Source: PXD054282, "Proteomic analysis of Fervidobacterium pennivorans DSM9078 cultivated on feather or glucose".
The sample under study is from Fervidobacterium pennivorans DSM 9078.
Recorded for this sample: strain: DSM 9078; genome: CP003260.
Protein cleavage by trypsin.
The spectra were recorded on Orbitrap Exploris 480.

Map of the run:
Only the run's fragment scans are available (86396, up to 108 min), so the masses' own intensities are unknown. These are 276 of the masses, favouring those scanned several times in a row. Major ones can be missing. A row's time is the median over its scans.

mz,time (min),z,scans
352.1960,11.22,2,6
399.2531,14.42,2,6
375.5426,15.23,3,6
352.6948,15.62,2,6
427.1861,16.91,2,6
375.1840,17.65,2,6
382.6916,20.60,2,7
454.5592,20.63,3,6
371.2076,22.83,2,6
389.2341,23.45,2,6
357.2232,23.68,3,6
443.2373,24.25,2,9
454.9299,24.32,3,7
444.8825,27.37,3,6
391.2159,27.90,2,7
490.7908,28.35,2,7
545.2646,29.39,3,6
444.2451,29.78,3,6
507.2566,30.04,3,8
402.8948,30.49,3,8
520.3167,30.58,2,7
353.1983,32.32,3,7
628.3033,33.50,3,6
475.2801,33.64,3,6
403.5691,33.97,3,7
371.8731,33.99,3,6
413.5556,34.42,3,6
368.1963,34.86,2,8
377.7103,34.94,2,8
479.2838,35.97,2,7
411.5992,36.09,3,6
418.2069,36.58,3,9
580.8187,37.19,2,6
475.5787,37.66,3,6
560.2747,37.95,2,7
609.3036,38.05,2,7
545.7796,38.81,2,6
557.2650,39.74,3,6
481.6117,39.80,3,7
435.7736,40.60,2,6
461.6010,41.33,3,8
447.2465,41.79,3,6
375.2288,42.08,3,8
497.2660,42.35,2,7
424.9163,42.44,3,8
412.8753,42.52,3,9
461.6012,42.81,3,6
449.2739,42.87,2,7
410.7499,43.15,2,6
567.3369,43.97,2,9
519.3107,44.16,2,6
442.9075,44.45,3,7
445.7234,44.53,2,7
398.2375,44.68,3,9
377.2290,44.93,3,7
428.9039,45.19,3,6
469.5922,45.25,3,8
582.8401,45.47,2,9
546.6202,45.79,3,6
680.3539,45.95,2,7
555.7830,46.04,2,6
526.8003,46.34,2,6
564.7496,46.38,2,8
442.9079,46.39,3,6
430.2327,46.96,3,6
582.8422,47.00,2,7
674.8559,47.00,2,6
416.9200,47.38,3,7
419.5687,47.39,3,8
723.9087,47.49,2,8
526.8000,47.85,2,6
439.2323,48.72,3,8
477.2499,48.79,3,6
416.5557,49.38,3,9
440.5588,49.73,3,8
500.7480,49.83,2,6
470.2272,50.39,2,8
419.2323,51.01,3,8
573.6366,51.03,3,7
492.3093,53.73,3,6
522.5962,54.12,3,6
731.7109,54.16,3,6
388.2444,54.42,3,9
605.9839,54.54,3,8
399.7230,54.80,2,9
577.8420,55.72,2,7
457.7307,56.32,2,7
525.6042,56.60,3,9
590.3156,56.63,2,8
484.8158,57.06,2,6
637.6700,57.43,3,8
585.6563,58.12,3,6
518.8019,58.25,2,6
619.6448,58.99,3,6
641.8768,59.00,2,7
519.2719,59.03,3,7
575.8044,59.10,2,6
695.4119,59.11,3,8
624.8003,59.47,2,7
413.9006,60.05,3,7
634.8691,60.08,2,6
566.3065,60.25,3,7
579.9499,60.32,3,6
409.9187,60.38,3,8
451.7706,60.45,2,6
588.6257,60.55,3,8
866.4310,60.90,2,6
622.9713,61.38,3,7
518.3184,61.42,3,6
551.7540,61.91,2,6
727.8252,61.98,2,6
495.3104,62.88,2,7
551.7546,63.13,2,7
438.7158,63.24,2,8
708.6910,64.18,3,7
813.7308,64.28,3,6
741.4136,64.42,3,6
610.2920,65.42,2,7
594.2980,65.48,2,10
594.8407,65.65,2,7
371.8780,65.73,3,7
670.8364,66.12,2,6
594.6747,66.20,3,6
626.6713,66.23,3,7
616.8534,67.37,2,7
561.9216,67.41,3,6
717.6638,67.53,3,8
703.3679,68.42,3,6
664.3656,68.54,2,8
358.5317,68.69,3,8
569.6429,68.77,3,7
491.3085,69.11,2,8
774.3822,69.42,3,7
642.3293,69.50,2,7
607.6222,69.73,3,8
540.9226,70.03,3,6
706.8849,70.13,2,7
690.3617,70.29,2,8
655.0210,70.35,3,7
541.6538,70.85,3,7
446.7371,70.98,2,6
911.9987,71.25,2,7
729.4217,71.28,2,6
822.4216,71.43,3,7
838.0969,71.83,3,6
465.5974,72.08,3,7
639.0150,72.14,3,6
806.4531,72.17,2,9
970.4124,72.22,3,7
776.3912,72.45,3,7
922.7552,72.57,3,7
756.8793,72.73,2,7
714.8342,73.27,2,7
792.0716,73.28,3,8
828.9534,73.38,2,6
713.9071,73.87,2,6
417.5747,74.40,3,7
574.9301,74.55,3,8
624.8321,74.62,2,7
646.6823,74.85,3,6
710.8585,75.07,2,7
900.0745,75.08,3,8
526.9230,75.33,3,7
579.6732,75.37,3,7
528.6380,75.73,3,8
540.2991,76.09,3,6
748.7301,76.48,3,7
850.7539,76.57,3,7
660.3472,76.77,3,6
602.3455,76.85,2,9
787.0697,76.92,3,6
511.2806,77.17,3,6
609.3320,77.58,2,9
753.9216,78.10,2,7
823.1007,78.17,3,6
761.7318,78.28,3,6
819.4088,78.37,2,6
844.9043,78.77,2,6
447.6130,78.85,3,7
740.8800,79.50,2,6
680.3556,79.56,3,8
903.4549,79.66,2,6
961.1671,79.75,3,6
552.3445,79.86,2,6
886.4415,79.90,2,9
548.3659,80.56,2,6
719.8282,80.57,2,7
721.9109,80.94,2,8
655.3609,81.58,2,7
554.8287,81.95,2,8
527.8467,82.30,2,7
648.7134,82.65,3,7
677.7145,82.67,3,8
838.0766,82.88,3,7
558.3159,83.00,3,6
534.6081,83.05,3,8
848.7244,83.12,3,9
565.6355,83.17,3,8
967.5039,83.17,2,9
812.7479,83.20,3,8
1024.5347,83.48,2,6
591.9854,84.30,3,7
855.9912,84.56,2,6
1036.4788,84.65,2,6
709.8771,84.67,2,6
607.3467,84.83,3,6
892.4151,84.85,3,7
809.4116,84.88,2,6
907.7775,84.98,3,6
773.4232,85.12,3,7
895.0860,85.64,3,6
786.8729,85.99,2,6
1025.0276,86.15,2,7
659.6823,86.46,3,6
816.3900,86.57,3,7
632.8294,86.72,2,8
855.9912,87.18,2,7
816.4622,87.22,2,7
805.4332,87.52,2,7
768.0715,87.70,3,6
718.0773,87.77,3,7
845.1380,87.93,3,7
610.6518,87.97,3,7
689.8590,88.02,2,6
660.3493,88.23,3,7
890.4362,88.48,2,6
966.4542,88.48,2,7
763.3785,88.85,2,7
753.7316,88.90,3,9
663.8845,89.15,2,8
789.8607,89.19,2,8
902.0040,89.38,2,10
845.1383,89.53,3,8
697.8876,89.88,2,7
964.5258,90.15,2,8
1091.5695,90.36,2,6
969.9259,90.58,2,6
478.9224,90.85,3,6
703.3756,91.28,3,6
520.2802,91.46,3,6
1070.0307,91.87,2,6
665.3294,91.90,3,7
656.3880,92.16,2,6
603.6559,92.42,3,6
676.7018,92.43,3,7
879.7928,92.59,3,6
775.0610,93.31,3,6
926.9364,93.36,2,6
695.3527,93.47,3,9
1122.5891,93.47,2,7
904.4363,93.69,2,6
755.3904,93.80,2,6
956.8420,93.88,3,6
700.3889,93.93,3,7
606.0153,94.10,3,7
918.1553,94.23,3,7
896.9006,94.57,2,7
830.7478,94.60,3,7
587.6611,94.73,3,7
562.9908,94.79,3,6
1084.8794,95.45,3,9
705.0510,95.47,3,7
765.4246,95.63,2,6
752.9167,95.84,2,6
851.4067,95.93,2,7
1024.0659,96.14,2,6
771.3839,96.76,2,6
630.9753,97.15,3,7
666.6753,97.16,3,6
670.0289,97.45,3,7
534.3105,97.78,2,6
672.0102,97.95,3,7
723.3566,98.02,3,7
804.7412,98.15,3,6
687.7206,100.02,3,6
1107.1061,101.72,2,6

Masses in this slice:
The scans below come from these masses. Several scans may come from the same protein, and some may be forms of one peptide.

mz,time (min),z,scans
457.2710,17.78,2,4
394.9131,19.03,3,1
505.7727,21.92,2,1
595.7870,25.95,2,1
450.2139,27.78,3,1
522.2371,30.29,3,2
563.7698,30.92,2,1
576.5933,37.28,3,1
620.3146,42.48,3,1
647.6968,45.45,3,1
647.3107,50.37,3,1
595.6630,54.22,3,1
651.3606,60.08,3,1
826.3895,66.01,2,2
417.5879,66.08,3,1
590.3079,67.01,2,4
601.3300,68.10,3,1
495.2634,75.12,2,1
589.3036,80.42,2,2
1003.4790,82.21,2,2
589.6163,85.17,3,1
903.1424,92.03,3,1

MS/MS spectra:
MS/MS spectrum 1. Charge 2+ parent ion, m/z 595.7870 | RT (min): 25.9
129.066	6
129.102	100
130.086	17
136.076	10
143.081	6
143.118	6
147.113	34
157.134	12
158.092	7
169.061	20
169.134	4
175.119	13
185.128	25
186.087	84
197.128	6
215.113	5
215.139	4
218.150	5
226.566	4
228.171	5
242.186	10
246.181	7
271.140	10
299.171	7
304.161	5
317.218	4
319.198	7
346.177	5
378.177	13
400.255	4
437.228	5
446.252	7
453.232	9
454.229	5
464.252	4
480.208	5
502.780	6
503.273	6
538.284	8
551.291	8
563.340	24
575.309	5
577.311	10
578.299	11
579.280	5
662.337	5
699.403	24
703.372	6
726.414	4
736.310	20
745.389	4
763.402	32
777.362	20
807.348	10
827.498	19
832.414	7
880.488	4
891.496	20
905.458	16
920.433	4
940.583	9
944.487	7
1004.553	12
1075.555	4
Peaks accounted for:
129.102: y1-H2O
147.113: y1
736.310: y6
130.086: y1-NH3
807.348: y7
271.140: b3
143.081: b2
920.433: y8
Peptide call: AAQLAPSC[Carbamidomethyl]MNK
Probability: 0.90
Protein: Peroxiredoxin (Ferpe_0299, H9UA97)
Likely interfering peptide: GQIKGLEM[Oxidation]AVK, 2+, precursor 595.33. Ions: b2 186.087, y2 246.181, b3 299.171, y3 317.218, y4 464.252, b7 726.414, y7 763.402, y8 891.496, b9 944.487

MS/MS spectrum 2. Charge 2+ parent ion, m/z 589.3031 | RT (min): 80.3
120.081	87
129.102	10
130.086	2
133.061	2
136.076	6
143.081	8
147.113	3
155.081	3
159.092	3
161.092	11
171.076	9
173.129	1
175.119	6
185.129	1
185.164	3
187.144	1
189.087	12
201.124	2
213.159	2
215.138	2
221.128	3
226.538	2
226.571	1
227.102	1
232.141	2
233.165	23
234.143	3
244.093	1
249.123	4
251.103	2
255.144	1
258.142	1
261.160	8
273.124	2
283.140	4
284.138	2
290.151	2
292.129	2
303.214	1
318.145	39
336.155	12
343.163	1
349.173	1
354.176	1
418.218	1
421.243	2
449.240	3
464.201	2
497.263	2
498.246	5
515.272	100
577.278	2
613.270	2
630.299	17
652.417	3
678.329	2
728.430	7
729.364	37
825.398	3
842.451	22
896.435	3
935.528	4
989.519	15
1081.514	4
Peaks accounted for:
515.272: y4
120.081: imm(F)
318.145: b3-H2O
729.364: y6
233.165: internal FI-CO
842.451: y7
630.299: y5
989.519: y8
336.155: b3
189.087: b2
161.092: a2
171.076: b2-H2O
261.160: internal FI
175.119: y1
498.246: y4-NH3
249.123: internal TF
221.128: internal TF-CO
185.164: internal IV-CO
159.092: imm(W)
449.240: b4
284.138: internal PW
421.243: a4
232.141: y2
497.263: y4-H2O
213.159: internal IV
613.270: y5-NH3
418.218: y3
Peptide call: STFIVDPWGR
Probability: 0.99
Protein: Peroxiredoxin (Ferpe_0299, H9UA97)

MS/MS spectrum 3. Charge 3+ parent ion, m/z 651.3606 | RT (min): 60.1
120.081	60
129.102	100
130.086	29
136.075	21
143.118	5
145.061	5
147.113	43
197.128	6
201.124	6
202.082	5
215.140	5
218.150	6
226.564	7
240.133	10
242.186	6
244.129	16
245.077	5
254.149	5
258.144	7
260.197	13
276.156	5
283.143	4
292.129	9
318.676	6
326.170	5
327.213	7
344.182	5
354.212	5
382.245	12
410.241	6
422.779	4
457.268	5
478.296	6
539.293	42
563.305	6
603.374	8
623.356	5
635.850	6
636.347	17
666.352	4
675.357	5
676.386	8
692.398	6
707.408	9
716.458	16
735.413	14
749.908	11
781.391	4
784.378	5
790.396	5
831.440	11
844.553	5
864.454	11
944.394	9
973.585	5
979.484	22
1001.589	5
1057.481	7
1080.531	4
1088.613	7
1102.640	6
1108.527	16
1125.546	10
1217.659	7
Peaks accounted for:
129.102: y1-H2O
147.113: y1
539.293: b5
130.086: y1-NH3
979.484: b9
636.347: b6
716.458: y6
1108.527: b10
735.413: b7
260.197: y2
864.454: b8
240.133: internal EK-H2O
603.374: y5
258.144: internal EK
1217.659: y10
327.213: b3
1088.613: y9
478.296: y8-H2O²⁺
318.676: b6²⁺
242.186: y2-H2O
197.128: internal PV
215.140: internal TL
326.170: internal PVE
675.357: b12²⁺
790.396: b14²⁺
844.553: y7
143.118: a2
344.182: internal IET
245.077: internal ED
973.585: y8
457.268: internal IETL
666.352: b12-H2O²⁺
1080.531: a10
781.391: b14-H2O²⁺
422.779: y7²⁺
Peptide call: GIRPDPVEDEKIETLLK
Probability: 0.99
Protein: Peroxiredoxin (Ferpe_0299, H9UA97)

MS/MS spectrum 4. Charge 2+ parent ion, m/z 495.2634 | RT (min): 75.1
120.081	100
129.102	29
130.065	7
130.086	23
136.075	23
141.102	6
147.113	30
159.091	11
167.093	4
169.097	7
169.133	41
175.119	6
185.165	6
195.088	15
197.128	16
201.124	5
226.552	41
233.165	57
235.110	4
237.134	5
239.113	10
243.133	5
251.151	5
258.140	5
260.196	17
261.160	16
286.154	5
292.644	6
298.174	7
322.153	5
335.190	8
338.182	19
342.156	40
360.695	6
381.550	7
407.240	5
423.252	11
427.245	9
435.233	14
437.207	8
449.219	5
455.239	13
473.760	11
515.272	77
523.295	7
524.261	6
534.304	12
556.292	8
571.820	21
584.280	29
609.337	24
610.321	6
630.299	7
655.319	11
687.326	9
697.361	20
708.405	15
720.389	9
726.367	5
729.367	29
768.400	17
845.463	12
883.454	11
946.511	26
Relative to scan 2, the neutral mass is about 188.08 Da lighter. Recurring here: that scan's y1, y4, y5 and y6. Moved by the same mass: that scan's b4 to 261.160 (b2 here).
Peaks accounted for:
120.081: imm(F)
515.272: y4
233.165: a2
729.367: y6
261.160: b2
159.091: imm(W)
630.299: y5
175.119: y1
258.140: y4²⁺
Peptide call: FIVDPWGR
Probability: 0.95
Protein: Peroxiredoxin (Ferpe_0299, H9UA97)

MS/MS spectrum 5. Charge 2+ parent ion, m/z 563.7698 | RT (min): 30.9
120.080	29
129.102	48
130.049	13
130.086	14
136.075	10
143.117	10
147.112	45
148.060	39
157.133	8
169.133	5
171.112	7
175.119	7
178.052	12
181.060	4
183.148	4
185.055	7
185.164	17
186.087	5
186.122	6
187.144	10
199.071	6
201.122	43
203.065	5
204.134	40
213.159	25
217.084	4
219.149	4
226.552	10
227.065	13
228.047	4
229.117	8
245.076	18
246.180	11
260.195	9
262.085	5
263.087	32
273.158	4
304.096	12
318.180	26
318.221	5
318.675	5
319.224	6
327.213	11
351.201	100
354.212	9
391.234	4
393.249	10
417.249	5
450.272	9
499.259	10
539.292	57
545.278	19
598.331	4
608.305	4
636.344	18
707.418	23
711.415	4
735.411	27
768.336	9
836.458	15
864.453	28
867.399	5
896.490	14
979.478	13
Against scan 3, the neutral mass is about 825.53 Da lighter. Recurring here: that scan's b3, b5, b6, b6²⁺, b7, b8 and b9.
Peaks accounted for:
539.292: b5
148.060: y1
263.087: y2
864.453: b8
735.411: b7
707.418: a7
636.344: b6
245.076: y2-H2O
836.458: a8
130.049: y1-H2O
979.478: b9
327.213: b3
143.117: a2
171.112: b2
318.675: b6²⁺
Peptide call: GIRPDPVEDE
Probability: 0.99
Protein: Peroxiredoxin (Ferpe_0299, H9UA97)

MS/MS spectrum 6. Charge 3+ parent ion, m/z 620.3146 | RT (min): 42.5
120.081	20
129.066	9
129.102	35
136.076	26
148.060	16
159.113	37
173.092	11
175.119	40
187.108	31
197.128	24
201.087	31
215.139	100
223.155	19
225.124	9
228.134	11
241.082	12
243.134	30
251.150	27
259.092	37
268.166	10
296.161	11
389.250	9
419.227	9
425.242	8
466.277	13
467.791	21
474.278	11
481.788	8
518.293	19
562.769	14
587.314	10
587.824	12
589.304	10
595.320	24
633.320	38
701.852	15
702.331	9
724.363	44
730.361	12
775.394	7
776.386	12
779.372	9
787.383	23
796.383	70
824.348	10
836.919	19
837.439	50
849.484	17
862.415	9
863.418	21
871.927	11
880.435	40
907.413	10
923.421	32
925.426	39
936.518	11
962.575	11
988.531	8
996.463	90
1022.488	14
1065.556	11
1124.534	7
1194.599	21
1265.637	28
Peaks accounted for:
837.439: y6
724.363: y5
880.435: y15²⁺
175.119: y1
633.320: y10²⁺
159.113: a2
923.421: b9
187.108: b2
1265.637: y10
136.076: imm(Y)
595.320: y4
787.383: y13²⁺
1194.599: y9
836.919: y14²⁺
701.852: y11²⁺
1022.488: b10
466.277: y3
730.361: y12²⁺
936.518: y7
1065.556: y8
871.927: y15-NH3²⁺
268.166: b3-H2O
419.227: y6²⁺
Peptide call: VSVNGHAEEVLEEYKR
Probability: 0.99
Protein: Peroxiredoxin (Ferpe_0299, H9UA97)
Likely interfering peptide: EIAEYDETIR, 2+, precursor 619.80. Ions: b2 243.134, y3 389.250, y4 518.293, y6 796.383, y7 925.426, y8 996.463

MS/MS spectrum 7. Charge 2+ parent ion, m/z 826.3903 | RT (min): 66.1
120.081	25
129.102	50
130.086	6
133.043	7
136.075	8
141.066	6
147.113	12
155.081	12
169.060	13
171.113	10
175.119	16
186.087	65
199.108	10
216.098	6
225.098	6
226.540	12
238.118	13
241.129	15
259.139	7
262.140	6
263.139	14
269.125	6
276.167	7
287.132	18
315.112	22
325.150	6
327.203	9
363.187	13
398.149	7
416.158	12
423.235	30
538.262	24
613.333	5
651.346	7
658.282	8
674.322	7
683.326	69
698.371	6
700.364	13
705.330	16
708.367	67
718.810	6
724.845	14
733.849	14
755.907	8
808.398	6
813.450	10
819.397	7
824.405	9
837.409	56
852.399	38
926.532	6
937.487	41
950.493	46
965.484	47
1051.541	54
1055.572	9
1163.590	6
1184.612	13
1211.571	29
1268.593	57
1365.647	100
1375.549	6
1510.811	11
Peaks accounted for:
1365.647: y12
683.326: y12²⁺
708.367: y6
186.087: b2
1268.593: y11
837.409: y7
1051.541: y9
950.493: y8
423.235: y3
1211.571: y10
120.081: imm(F)
538.262: y4
315.112: internal PGC[Carbamidomethyl]
287.132: b3
175.119: y1
724.845: y13-H2O²⁺
733.849: y13²⁺
169.060: b2-NH3
416.158: internal TPGC[Carbamidomethyl]
155.081: internal PG
199.108: internal TP
171.113: internal GI
658.282: internal PGC[Carbamidomethyl]TLE
133.043: imm(C(cam))
651.346: y5
276.167: y2
259.139: a3
674.322: y12-H2O²⁺
819.397: y7-H2O
216.098: internal NT
269.125: b3-H2O
Peptide call: ANTPGC[Carbamidomethyl]TLEGIDFTR
Probability: 0.99
Protein: Peroxiredoxin (Ferpe_0299, H9UA97)
Likely interfering peptide: TRFENGFIPTKEEIISHITDK, 3+, precursor 825.77. Ions: y1 147.113, y2 262.140, y3 363.187, y5 613.333, y6 700.364, b6 705.330, y7 813.450, b7 852.399, y8 926.532, b8 965.484, y9 1055.572, b10 1163.590, y10 1184.612, y13 1510.811

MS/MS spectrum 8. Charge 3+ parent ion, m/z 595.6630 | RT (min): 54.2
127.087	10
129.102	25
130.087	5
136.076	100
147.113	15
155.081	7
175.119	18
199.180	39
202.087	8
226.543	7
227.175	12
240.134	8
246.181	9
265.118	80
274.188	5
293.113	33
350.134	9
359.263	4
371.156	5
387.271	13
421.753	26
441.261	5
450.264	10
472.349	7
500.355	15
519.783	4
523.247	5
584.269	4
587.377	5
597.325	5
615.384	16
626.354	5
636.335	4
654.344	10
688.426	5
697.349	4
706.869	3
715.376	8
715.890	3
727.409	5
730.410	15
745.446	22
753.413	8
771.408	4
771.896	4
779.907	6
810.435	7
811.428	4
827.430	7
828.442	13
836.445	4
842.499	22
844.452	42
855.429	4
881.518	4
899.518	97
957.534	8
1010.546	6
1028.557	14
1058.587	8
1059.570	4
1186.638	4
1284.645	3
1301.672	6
Peaks accounted for:
844.452: y7
199.180: a2
175.119: y1
615.384: y5
730.410: y6
500.355: y4
828.442: b7
387.271: y3
227.175: b2
1058.587: y9
957.534: y8
715.376: y12²⁺
827.430: y7-NH3
810.435: b7-H2O
1301.672: y11
779.907: y13²⁺
274.188: y2
727.409: b6
811.428: b7-NH3
1186.638: y10
519.783: b9-NH3²⁺
836.445: y14²⁺
1284.645: y11-NH3
706.869: y12-NH3²⁺
Peptide call: IIEKDQTLNDDILVR
Probability: 0.99
Protein: Peroxiredoxin (Ferpe_0299, H9UA97)

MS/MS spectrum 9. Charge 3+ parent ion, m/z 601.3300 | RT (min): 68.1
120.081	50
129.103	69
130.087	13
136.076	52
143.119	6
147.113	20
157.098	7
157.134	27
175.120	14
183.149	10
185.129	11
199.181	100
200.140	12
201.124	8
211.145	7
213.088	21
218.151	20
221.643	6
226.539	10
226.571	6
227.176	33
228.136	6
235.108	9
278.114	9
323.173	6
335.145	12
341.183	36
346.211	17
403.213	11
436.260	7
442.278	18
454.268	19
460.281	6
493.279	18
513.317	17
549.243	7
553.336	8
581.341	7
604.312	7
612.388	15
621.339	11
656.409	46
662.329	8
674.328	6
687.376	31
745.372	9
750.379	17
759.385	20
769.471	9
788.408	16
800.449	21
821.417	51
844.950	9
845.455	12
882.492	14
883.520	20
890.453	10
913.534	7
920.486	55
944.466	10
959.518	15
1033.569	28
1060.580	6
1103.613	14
Peaks accounted for:
199.181: a2
129.103: y1-H2O
920.486: y9
821.417: y8
120.081: imm(F)
341.183: internal PDK
227.176: b2
687.376: y13²⁺
1033.569: y10
213.088: internal DP
147.113: y1
218.151: y2
454.268: internal PDKI
493.279: y5
750.379: y7
346.211: y4
788.408: y15²⁺
882.492: b8
130.087: y1-NH3
845.455: y16²⁺ iso1
200.140: y2-H2O
621.339: y6
844.950: y16²⁺
553.336: internal PDKIV
201.124: y2-NH3
581.341: y11²⁺
604.312: y6-NH3
Peptide call: LLSDPDKIVAEQFGAAK
Probability: 0.99
Protein: Peroxiredoxin (Ferpe_0299, H9UA97)
Likely interfering peptide: AIEEGKYVIGMVAPAVR, 3+, precursor 601.67. Ions: y1 175.120, b2 185.129, y4 442.278, y5 513.317, y6 612.388, y8 800.449, y9 913.534

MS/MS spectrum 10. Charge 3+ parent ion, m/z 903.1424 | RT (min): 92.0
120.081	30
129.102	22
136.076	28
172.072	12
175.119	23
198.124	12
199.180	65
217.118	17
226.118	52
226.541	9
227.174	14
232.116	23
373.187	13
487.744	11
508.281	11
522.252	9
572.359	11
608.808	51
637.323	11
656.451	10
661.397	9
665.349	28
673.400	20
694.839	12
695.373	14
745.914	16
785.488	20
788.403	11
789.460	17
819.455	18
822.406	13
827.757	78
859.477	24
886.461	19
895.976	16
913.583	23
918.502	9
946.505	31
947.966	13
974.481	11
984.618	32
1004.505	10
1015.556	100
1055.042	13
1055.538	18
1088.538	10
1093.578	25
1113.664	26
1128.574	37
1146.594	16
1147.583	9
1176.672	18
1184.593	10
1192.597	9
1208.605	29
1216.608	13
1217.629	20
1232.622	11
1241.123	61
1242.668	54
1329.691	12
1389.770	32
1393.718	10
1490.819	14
Peaks accounted for:
827.757: y21³⁺
199.180: a2
1241.123: y21²⁺
1128.574: y19²⁺
946.505: y8
120.081: imm(F)
1208.605: y10
1093.578: y9
859.477: y7
175.119: y1
673.400: y6
1055.538: y18²⁺ iso1
227.174: b2
373.187: internal PQF
1055.042: y18²⁺
947.966: y16²⁺
572.359: y5
1232.622: y21-NH3²⁺
1004.505: y17²⁺
1393.718: y12
1192.597: y20²⁺
Peptide call: LIPQFTLKDEEGKDFSWTNLLGR
Probability: 0.99
Protein: Peroxiredoxin (Ferpe_0299, H9UA97)

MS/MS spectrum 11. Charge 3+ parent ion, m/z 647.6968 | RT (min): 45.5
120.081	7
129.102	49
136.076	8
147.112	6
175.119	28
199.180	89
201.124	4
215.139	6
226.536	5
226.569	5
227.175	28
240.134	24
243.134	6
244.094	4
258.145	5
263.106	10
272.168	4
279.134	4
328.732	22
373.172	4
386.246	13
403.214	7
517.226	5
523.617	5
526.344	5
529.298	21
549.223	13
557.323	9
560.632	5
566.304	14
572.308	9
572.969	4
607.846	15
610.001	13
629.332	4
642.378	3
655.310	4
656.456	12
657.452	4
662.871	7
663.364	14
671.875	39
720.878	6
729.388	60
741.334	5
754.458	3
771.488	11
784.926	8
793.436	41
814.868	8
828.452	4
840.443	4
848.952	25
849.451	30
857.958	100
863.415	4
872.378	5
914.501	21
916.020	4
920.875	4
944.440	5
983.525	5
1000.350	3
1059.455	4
Compared with scan 8, the neutral mass is about 156.10 Da heavier. Recurring here: that scan's b2, b7 and y1. Moved by the same mass, divided by the ion's charge: that scan's y4 to 656.456 (y5 here), y5 to 771.488 (y6 here), y12²⁺ to 793.436 (y13²⁺ here), y13²⁺ to 857.958 (y14²⁺ here), y14²⁺ to 914.501 (y15²⁺ here).
Peaks accounted for:
857.958: y14²⁺
199.180: a2
729.388: y12²⁺
793.436: y13²⁺
671.875: y11²⁺
849.451: y14-NH3²⁺
175.119: y1
227.175: b2
848.952: y14-H2O²⁺
240.134: internal EK-H2O
328.732: y5²⁺
914.501: y15²⁺
607.846: y10²⁺
663.364: y11-NH3²⁺
386.246: y6²⁺
610.001: y15³⁺
656.456: y5
771.488: y6
557.323: y9²⁺
572.308: y14³⁺
784.926: y13-NH3²⁺
662.871: y11-H2O²⁺
243.134: internal IE
215.139: internal TL
720.878: y12-NH3²⁺
983.525: y8-NH3
258.145: internal EK
526.344: y4-NH3
828.452: b7
373.172: internal EKD
244.094: internal DQ
754.458: y6-NH3
Peptide call: IIEKDQTLNDDILVRR
Probability: 0.99
Protein: Peroxiredoxin (Ferpe_0299, H9UA97)

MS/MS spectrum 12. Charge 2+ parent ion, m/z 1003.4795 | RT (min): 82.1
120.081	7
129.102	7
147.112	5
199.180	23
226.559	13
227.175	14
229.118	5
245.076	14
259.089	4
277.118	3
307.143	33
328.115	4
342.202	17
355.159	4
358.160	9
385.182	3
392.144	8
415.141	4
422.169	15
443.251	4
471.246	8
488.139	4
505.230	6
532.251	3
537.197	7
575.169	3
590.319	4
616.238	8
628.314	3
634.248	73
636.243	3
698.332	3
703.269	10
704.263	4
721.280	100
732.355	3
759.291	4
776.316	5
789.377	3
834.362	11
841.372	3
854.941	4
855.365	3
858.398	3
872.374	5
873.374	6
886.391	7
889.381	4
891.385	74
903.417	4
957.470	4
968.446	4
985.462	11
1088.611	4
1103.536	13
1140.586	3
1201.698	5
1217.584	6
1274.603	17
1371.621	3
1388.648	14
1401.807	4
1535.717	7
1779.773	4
Peaks accounted for:
721.280: y6
891.385: y8
634.248: y5
307.143: y2
199.180: a2
342.202: b3
1274.603: y12
422.169: y3
1388.648: y13
227.175: b2
245.076: internal DE
1103.536: y10
985.462: b9-NH3
834.362: y7
703.269: y6-H2O
358.160: internal LDE
616.238: y5-H2O
471.246: b4
392.144: internal DEF
1535.717: y14
537.197: y4
129.102: y1-H2O
120.081: imm(F)
886.391: b8-NH3
1217.584: y11
873.374: y8-H2O
505.230: internal LDEF
229.118: internal LD
147.112: y1
488.139: internal PDDC[Carbamidomethyl]
328.115: internal PDD
903.417: b8
443.251: a4
1779.773: y16
789.377: b7
732.355: b6
277.118: internal EF
1371.621: y13-NH3
385.182: internal NGNV
Peptide call: LLDEFNGNVIGISPDDC[Carbamidomethyl]K
Probability: 0.99
Protein: Peroxiredoxin (Ferpe_0299, H9UA97)

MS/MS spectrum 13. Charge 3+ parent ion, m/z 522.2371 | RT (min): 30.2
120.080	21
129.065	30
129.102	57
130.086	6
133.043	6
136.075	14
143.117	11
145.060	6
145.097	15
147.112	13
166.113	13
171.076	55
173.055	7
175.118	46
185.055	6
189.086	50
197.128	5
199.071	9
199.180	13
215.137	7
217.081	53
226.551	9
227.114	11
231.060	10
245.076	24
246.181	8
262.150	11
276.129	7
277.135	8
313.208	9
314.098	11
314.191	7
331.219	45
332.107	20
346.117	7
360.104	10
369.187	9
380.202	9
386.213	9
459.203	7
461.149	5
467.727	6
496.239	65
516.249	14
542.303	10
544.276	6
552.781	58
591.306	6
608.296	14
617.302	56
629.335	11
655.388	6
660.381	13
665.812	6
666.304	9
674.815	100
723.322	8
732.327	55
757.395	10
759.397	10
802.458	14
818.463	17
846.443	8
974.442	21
Peaks accounted for:
674.815: y11²⁺
496.239: y8²⁺
552.781: y9²⁺
617.302: y10²⁺
732.327: y12²⁺
217.081: b2
189.086: a2
175.118: y1
331.219: y2
245.076: internal DE
974.442: y8-NH3
332.107: b3
608.296: y10-H2O²⁺
516.249: y4-NH3
166.113: y2²⁺
629.335: y5-NH3
314.098: b3-H2O
757.395: y6-NH3
231.060: internal DD
360.104: internal DDE
313.208: y2-H2O
199.071: b2-H2O
666.304: y11-NH3²⁺
723.322: y12-H2O²⁺
346.117: internal GC[Carbamidomethyl]Q
459.203: internal LGC[Carbamidomethyl]Q
314.191: y2-NH3
467.727: y7²⁺
133.043: imm(C(cam))
665.812: y11-H2O²⁺
461.149: b4
Peptide call: TDDELGC[Carbamidomethyl]QLSDRR
Probability: 0.99
Protein: Peroxiredoxin (Ferpe_0299, H9UA97)

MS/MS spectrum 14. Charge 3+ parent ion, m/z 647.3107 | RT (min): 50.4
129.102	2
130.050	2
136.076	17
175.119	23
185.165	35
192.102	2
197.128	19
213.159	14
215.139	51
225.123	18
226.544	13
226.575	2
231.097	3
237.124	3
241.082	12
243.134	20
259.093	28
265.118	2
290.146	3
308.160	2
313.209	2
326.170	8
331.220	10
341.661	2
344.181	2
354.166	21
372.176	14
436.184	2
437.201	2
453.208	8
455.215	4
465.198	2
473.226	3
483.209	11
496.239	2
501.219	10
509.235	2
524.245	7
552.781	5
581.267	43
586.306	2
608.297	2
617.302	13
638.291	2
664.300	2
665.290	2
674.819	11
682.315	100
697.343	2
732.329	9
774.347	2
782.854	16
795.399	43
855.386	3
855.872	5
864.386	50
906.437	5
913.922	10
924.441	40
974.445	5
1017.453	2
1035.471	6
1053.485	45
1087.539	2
Compared with scan 13, this peptide measures about 375.22 Da heavier. Shared peaks include scan 13's y1, y2, y8²⁺, y9²⁺, y10²⁺, y11²⁺ and y12²⁺.
Peaks accounted for:
864.386: y14²⁺
185.165: a2
175.119: y1
136.076: imm(Y)
782.854: y13²⁺
213.159: b2
617.302: y10²⁺
674.819: y11²⁺
331.220: y2
913.922: y15²⁺
732.329: y12²⁺
855.872: y14-NH3²⁺
974.445: y8-NH3
552.781: y9²⁺
855.386: y14-H2O²⁺
608.297: y10-H2O²⁺
774.347: y13-NH3²⁺
496.239: y8²⁺
313.209: y2-H2O
1087.539: y9-NH3
Peptide call: IVYTDDELGC[Carbamidomethyl]QLSDRR
Probability: 0.99
Protein: Peroxiredoxin (Ferpe_0299, H9UA97)

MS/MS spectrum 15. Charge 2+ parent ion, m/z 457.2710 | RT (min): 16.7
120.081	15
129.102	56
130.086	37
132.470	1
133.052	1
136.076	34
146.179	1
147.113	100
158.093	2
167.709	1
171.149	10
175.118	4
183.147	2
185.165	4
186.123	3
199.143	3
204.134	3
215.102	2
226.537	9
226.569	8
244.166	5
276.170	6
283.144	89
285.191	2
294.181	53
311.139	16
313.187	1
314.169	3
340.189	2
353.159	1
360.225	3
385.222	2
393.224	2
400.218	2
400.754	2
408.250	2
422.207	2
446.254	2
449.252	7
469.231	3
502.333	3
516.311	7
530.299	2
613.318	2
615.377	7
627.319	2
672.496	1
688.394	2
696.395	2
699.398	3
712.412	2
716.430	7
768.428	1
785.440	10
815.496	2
Peaks accounted for:
147.113: y1
129.102: y1-H2O
130.086: y1-NH3
785.440: y7
469.231: internal PLEE
393.224: y7²⁺
696.395: b6
688.394: y6
340.189: b6-NH3²⁺
446.254: y4
Peptide call: KPLEEVAK
Probability: 0.70
Protein: Peroxiredoxin (Ferpe_0299, H9UA97), if the peptide is right

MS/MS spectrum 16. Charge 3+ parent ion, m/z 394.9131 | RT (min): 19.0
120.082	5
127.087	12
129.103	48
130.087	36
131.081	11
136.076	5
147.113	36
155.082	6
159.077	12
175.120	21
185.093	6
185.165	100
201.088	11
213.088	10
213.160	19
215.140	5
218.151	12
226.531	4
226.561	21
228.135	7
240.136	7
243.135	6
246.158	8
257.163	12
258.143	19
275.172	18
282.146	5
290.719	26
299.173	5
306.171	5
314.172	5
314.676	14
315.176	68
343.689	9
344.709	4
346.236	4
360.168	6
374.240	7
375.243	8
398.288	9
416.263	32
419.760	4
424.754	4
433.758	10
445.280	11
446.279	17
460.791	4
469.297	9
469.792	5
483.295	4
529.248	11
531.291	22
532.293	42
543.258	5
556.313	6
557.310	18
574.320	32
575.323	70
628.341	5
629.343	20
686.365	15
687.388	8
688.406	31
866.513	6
Peaks accounted for:
129.103: y1-H2O
130.087: y1-NH3
147.113: y1
218.151: y2
127.087: b2-NH3²⁺
433.758: b7²⁺
398.288: b3
866.513: b7
424.754: b7-H2O²⁺
483.295: b8²⁺
Peptide call: IRKPLEEVAK
Probability: 0.90
Protein: Peroxiredoxin (Ferpe_0299, H9UA97)

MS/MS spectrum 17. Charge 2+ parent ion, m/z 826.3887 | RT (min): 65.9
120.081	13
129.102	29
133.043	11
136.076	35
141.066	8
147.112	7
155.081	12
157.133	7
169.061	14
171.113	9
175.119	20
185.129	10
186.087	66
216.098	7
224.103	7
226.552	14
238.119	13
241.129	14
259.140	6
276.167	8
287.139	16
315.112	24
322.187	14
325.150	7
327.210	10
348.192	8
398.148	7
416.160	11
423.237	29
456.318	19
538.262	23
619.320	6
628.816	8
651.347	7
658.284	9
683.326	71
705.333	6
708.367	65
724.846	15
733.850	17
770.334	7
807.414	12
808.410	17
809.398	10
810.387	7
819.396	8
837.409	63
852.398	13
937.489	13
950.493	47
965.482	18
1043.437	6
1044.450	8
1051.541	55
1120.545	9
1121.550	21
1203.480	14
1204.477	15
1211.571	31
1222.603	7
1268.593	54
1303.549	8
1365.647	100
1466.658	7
The same precursor as scan 7 and at about the same time. Recurring here: scan 7's y7, y8, y9, y10, y11, y12, y12²⁺ and y13²⁺.
Peaks accounted for:
1365.647: y12
683.326: y12²⁺
186.087: b2
708.367: y6
837.409: y7
1051.541: y9
1268.593: y11
950.493: y8
1211.571: y10
423.237: y3
315.112: internal PGC[Carbamidomethyl]
538.262: y4
175.119: y1
733.850: y13²⁺
724.846: y13-H2O²⁺
169.061: b2-NH3
120.081: imm(F)
155.081: internal PG
416.160: internal TPGC[Carbamidomethyl]
133.043: imm(C(cam))
171.113: internal GI
658.284: internal PGC[Carbamidomethyl]TLE
276.167: y2
819.396: y7-H2O
651.347: y5
216.098: internal NT
259.140: a3
Peptide call: ANTPGC[Carbamidomethyl]TLEGIDFTR
Probability: 0.99
Protein: Peroxiredoxin (Ferpe_0299, H9UA97)

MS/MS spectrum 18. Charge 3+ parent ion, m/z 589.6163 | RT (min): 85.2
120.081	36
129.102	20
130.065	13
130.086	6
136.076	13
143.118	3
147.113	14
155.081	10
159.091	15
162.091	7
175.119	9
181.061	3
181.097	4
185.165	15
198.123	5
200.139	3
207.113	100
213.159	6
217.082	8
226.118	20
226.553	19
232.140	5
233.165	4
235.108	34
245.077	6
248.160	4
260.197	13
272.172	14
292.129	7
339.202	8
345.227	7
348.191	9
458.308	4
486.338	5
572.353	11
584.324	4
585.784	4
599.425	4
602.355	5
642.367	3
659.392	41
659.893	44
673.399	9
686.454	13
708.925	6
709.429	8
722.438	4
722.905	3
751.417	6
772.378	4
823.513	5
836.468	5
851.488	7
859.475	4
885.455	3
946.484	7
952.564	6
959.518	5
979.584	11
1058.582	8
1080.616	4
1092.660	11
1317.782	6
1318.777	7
Against scan 10, the neutral mass is about 940.58 Da lighter. Shared peaks include scan 10's y1, y5, y6 and y7.
Peaks accounted for:
120.081: imm(F)
159.091: imm(W)
572.353: y5
673.399: y6
175.119: y1
217.082: a2
345.227: y3
245.077: b2
232.140: y2
859.475: y7
458.308: y4
Peptide call: DEEGKDFSWTNLLGR
Probability: 0.99
Protein: Peroxiredoxin (Ferpe_0299, H9UA97)
Likely interfering peptide: SFLVPQLKEYSLVLK, 3+, precursor 588.68. Ions: y1 147.113, b2 235.108, y2 260.197, b3 348.191, y7 851.488, y8 979.584, y9 1092.660, y11 1317.782

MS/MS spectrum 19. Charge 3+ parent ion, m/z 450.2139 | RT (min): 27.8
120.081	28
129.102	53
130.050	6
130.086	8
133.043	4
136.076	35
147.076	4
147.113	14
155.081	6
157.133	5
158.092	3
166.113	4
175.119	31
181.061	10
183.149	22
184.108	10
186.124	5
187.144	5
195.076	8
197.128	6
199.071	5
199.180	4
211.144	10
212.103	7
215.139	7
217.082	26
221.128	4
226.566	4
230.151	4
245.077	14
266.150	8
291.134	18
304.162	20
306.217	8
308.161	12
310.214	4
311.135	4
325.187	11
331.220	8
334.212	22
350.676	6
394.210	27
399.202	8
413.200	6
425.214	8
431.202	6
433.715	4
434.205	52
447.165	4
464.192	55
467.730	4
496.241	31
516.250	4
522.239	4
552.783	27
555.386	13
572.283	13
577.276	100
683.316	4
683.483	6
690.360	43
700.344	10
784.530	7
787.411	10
Compared with scan 13, the neutral mass is about 216.07 Da lighter. Shared peaks include scan 13's y1, y2, y2²⁺, y7²⁺, y8²⁺ and y9²⁺. Moved by the same mass: that scan's b4 to 245.077 (b2 here).
Peaks accounted for:
175.119: y1
496.241: y8²⁺
552.783: y9²⁺
217.082: a2
245.077: b2
331.220: y2
516.250: y4-NH3
467.730: y7²⁺
133.043: imm(C(cam))
166.113: y2²⁺
158.092: y1-NH3
Peptide call: DELGC[Carbamidomethyl]QLSDRR
Probability: 0.99
Protein: Peroxiredoxin (Ferpe_0299, H9UA97)

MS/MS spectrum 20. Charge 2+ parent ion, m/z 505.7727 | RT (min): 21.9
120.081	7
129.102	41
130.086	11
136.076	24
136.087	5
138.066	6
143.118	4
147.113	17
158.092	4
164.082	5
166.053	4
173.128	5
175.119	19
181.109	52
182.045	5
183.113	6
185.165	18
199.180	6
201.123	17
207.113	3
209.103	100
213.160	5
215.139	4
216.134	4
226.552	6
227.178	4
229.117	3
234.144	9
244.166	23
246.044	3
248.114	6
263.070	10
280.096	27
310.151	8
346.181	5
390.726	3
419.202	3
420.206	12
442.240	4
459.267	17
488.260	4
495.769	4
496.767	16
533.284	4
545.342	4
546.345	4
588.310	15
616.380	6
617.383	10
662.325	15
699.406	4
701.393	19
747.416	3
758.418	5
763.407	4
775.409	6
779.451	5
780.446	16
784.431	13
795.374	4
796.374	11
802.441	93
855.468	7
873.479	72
Peaks accounted for:
209.103: b2
802.441: y7
873.479: y8
181.109: a2
175.119: y1
701.393: y6
459.267: y4
496.767: p-H2O²⁺
588.310: y5
784.431: y7-H2O
310.151: b3
855.468: y8-H2O
346.181: y3
442.240: y4-NH3
158.092: y1-NH3
215.139: internal TI
Peptide call: HATIELGNR
Probability: 0.99
Protein: Peroxiredoxin (Ferpe_0299, H9UA97)

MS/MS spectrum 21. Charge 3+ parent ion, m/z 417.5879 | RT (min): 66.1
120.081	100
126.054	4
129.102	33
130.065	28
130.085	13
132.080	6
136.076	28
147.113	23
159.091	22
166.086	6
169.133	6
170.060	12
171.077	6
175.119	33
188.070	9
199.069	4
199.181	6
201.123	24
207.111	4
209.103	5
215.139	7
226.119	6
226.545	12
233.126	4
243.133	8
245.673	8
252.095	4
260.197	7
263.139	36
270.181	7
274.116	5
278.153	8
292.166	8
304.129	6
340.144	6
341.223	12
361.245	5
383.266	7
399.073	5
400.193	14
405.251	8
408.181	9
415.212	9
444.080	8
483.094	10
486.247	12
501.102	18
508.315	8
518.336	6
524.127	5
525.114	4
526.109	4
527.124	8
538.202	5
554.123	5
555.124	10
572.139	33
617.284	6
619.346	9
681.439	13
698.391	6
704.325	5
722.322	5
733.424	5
Peaks accounted for:
120.081: imm(F)
129.102: y1-H2O
136.076: imm(Y)
147.113: y1
130.085: y1-NH3
619.346: y5-NH3
508.315: y4
405.251: b3
292.166: b2
260.197: y2
518.336: b4
361.245: y3
733.424: y6
Peptide call: YKLIPQFTLK
Probability: 0.99
Protein: Peroxiredoxin (Ferpe_0299, H9UA97)

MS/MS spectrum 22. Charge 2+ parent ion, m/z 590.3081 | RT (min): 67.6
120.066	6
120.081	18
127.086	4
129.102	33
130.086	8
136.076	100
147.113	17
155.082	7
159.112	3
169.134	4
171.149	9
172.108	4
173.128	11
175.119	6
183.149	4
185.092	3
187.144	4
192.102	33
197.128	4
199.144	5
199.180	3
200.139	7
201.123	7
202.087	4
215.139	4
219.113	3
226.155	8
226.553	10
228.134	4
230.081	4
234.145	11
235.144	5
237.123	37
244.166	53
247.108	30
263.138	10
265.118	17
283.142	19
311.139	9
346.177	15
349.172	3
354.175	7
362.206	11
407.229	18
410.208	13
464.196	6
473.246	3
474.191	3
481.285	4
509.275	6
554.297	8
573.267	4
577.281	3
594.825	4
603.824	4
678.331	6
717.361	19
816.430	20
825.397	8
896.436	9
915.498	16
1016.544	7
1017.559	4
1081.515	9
Peaks accounted for:
136.076: imm(Y)
244.166: y2
237.123: a2
129.102: y1-H2O
247.108: b2-H2O
816.430: y6
283.142: internal YF-CO
717.361: y5
120.081: imm(F)
407.229: y3
147.113: y1
265.118: b2
915.498: y7
346.177: b3-H2O
410.208: internal VYF
173.128: internal TV-CO
362.206: internal VVY
263.138: internal VY
311.139: internal YF
171.149: internal VV-CO
226.155: y2-H2O
130.086: y1-NH3
554.297: y4
1016.544: y8
201.123: internal TV
509.275: internal VVYF
199.144: internal VV
235.144: internal VY-CO
573.267: internal VYFY
Peptide call: YTVVYFYPK
Probability: 0.99
Protein: Peroxiredoxin (Ferpe_0299, H9UA97)

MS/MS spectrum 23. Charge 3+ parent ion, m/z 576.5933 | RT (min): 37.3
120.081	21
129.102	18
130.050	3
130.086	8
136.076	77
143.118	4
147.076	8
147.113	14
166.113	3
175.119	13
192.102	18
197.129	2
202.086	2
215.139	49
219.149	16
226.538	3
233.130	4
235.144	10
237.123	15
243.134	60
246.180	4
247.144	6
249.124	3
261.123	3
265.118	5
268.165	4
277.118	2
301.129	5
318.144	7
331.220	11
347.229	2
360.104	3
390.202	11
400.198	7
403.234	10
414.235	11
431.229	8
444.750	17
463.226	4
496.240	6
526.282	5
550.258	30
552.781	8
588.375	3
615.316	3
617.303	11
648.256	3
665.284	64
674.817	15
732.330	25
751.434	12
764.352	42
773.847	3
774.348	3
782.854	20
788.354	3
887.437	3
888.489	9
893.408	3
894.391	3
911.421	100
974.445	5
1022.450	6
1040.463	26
Compared with scan 13, this peptide measures about 163.07 Da heavier. Shared peaks include that scan's y1, y2, y2²⁺, y8²⁺, y9²⁺, y10²⁺, y11²⁺ and y12²⁺.
Peaks accounted for:
136.076: imm(Y)
732.330: y12²⁺
782.854: y13²⁺
674.817: y11²⁺
237.123: a2
175.119: y1
617.303: y10²⁺
331.220: y2
552.781: y9²⁺
496.240: y8²⁺
974.445: y8-NH3
265.118: b2
360.104: internal DDE
774.348: y13-NH3²⁺
773.847: y13-H2O²⁺
166.113: y2²⁺
Peptide call: YTDDELGC[Carbamidomethyl]QLSDRR
Probability: 0.99
Protein: Peroxiredoxin (Ferpe_0299, H9UA97)

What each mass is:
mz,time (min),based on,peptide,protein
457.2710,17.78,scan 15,KPLEEVAK (uncertain),"Peroxiredoxin (H9UA97), if the peptide is right"
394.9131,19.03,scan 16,IRKPLEEVAK,Peroxiredoxin (H9UA97)
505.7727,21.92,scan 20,HATIELGNR,Peroxiredoxin (H9UA97)
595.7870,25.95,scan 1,AAQLAPSC[Carbamidomethyl]MNK,Peroxiredoxin (H9UA97)
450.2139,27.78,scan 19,DELGC[Carbamidomethyl]QLSDRR,Peroxiredoxin (H9UA97)
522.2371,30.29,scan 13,TDDELGC[Carbamidomethyl]QLSDRR,Peroxiredoxin (H9UA97)
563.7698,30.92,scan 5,GIRPDPVEDE,Peroxiredoxin (H9UA97)
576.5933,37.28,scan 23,YTDDELGC[Carbamidomethyl]QLSDRR,Peroxiredoxin (H9UA97)
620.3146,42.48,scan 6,VSVNGHAEEVLEEYKR,Peroxiredoxin (H9UA97)
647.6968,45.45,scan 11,IIEKDQTLNDDILVRR,Peroxiredoxin (H9UA97)
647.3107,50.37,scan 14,IVYTDDELGC[Carbamidomethyl]QLSDRR,Peroxiredoxin (H9UA97)
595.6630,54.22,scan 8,IIEKDQTLNDDILVR,Peroxiredoxin (H9UA97)
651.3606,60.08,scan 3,GIRPDPVEDEKIETLLK,Peroxiredoxin (H9UA97)
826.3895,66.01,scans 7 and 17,ANTPGC[Carbamidomethyl]TLEGIDFTR,Peroxiredoxin (H9UA97)
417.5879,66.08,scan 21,YKLIPQFTLK,Peroxiredoxin (H9UA97)
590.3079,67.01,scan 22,YTVVYFYPK,Peroxiredoxin (H9UA97)
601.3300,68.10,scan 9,LLSDPDKIVAEQFGAAK,Peroxiredoxin (H9UA97)
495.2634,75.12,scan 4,FIVDPWGR,Peroxiredoxin (H9UA97)
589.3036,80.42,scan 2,STFIVDPWGR,Peroxiredoxin (H9UA97)
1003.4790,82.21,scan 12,LLDEFNGNVIGISPDDC[Carbamidomethyl]K,Peroxiredoxin (H9UA97)
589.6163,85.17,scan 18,DEEGKDFSWTNLLGR,Peroxiredoxin (H9UA97)
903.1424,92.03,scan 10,LIPQFTLKDEEGKDFSWTNLLGR,Peroxiredoxin (H9UA97)

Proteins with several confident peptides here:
- Scans 1, 2, 3, 4, 5, 6, 7, 8, 9, 10, 11, 12, 13, 14, 16, 17, 18, 19, 20, 21, 22 and 23: 21 peptides of Peroxiredoxin (Ferpe_0299, H9UA97). These scans cover residues 6-72, 87-103, 110-119, 127-158, 162-189, 225-240 and 305-323 of its 325 residues. Scan 15 may belong here too.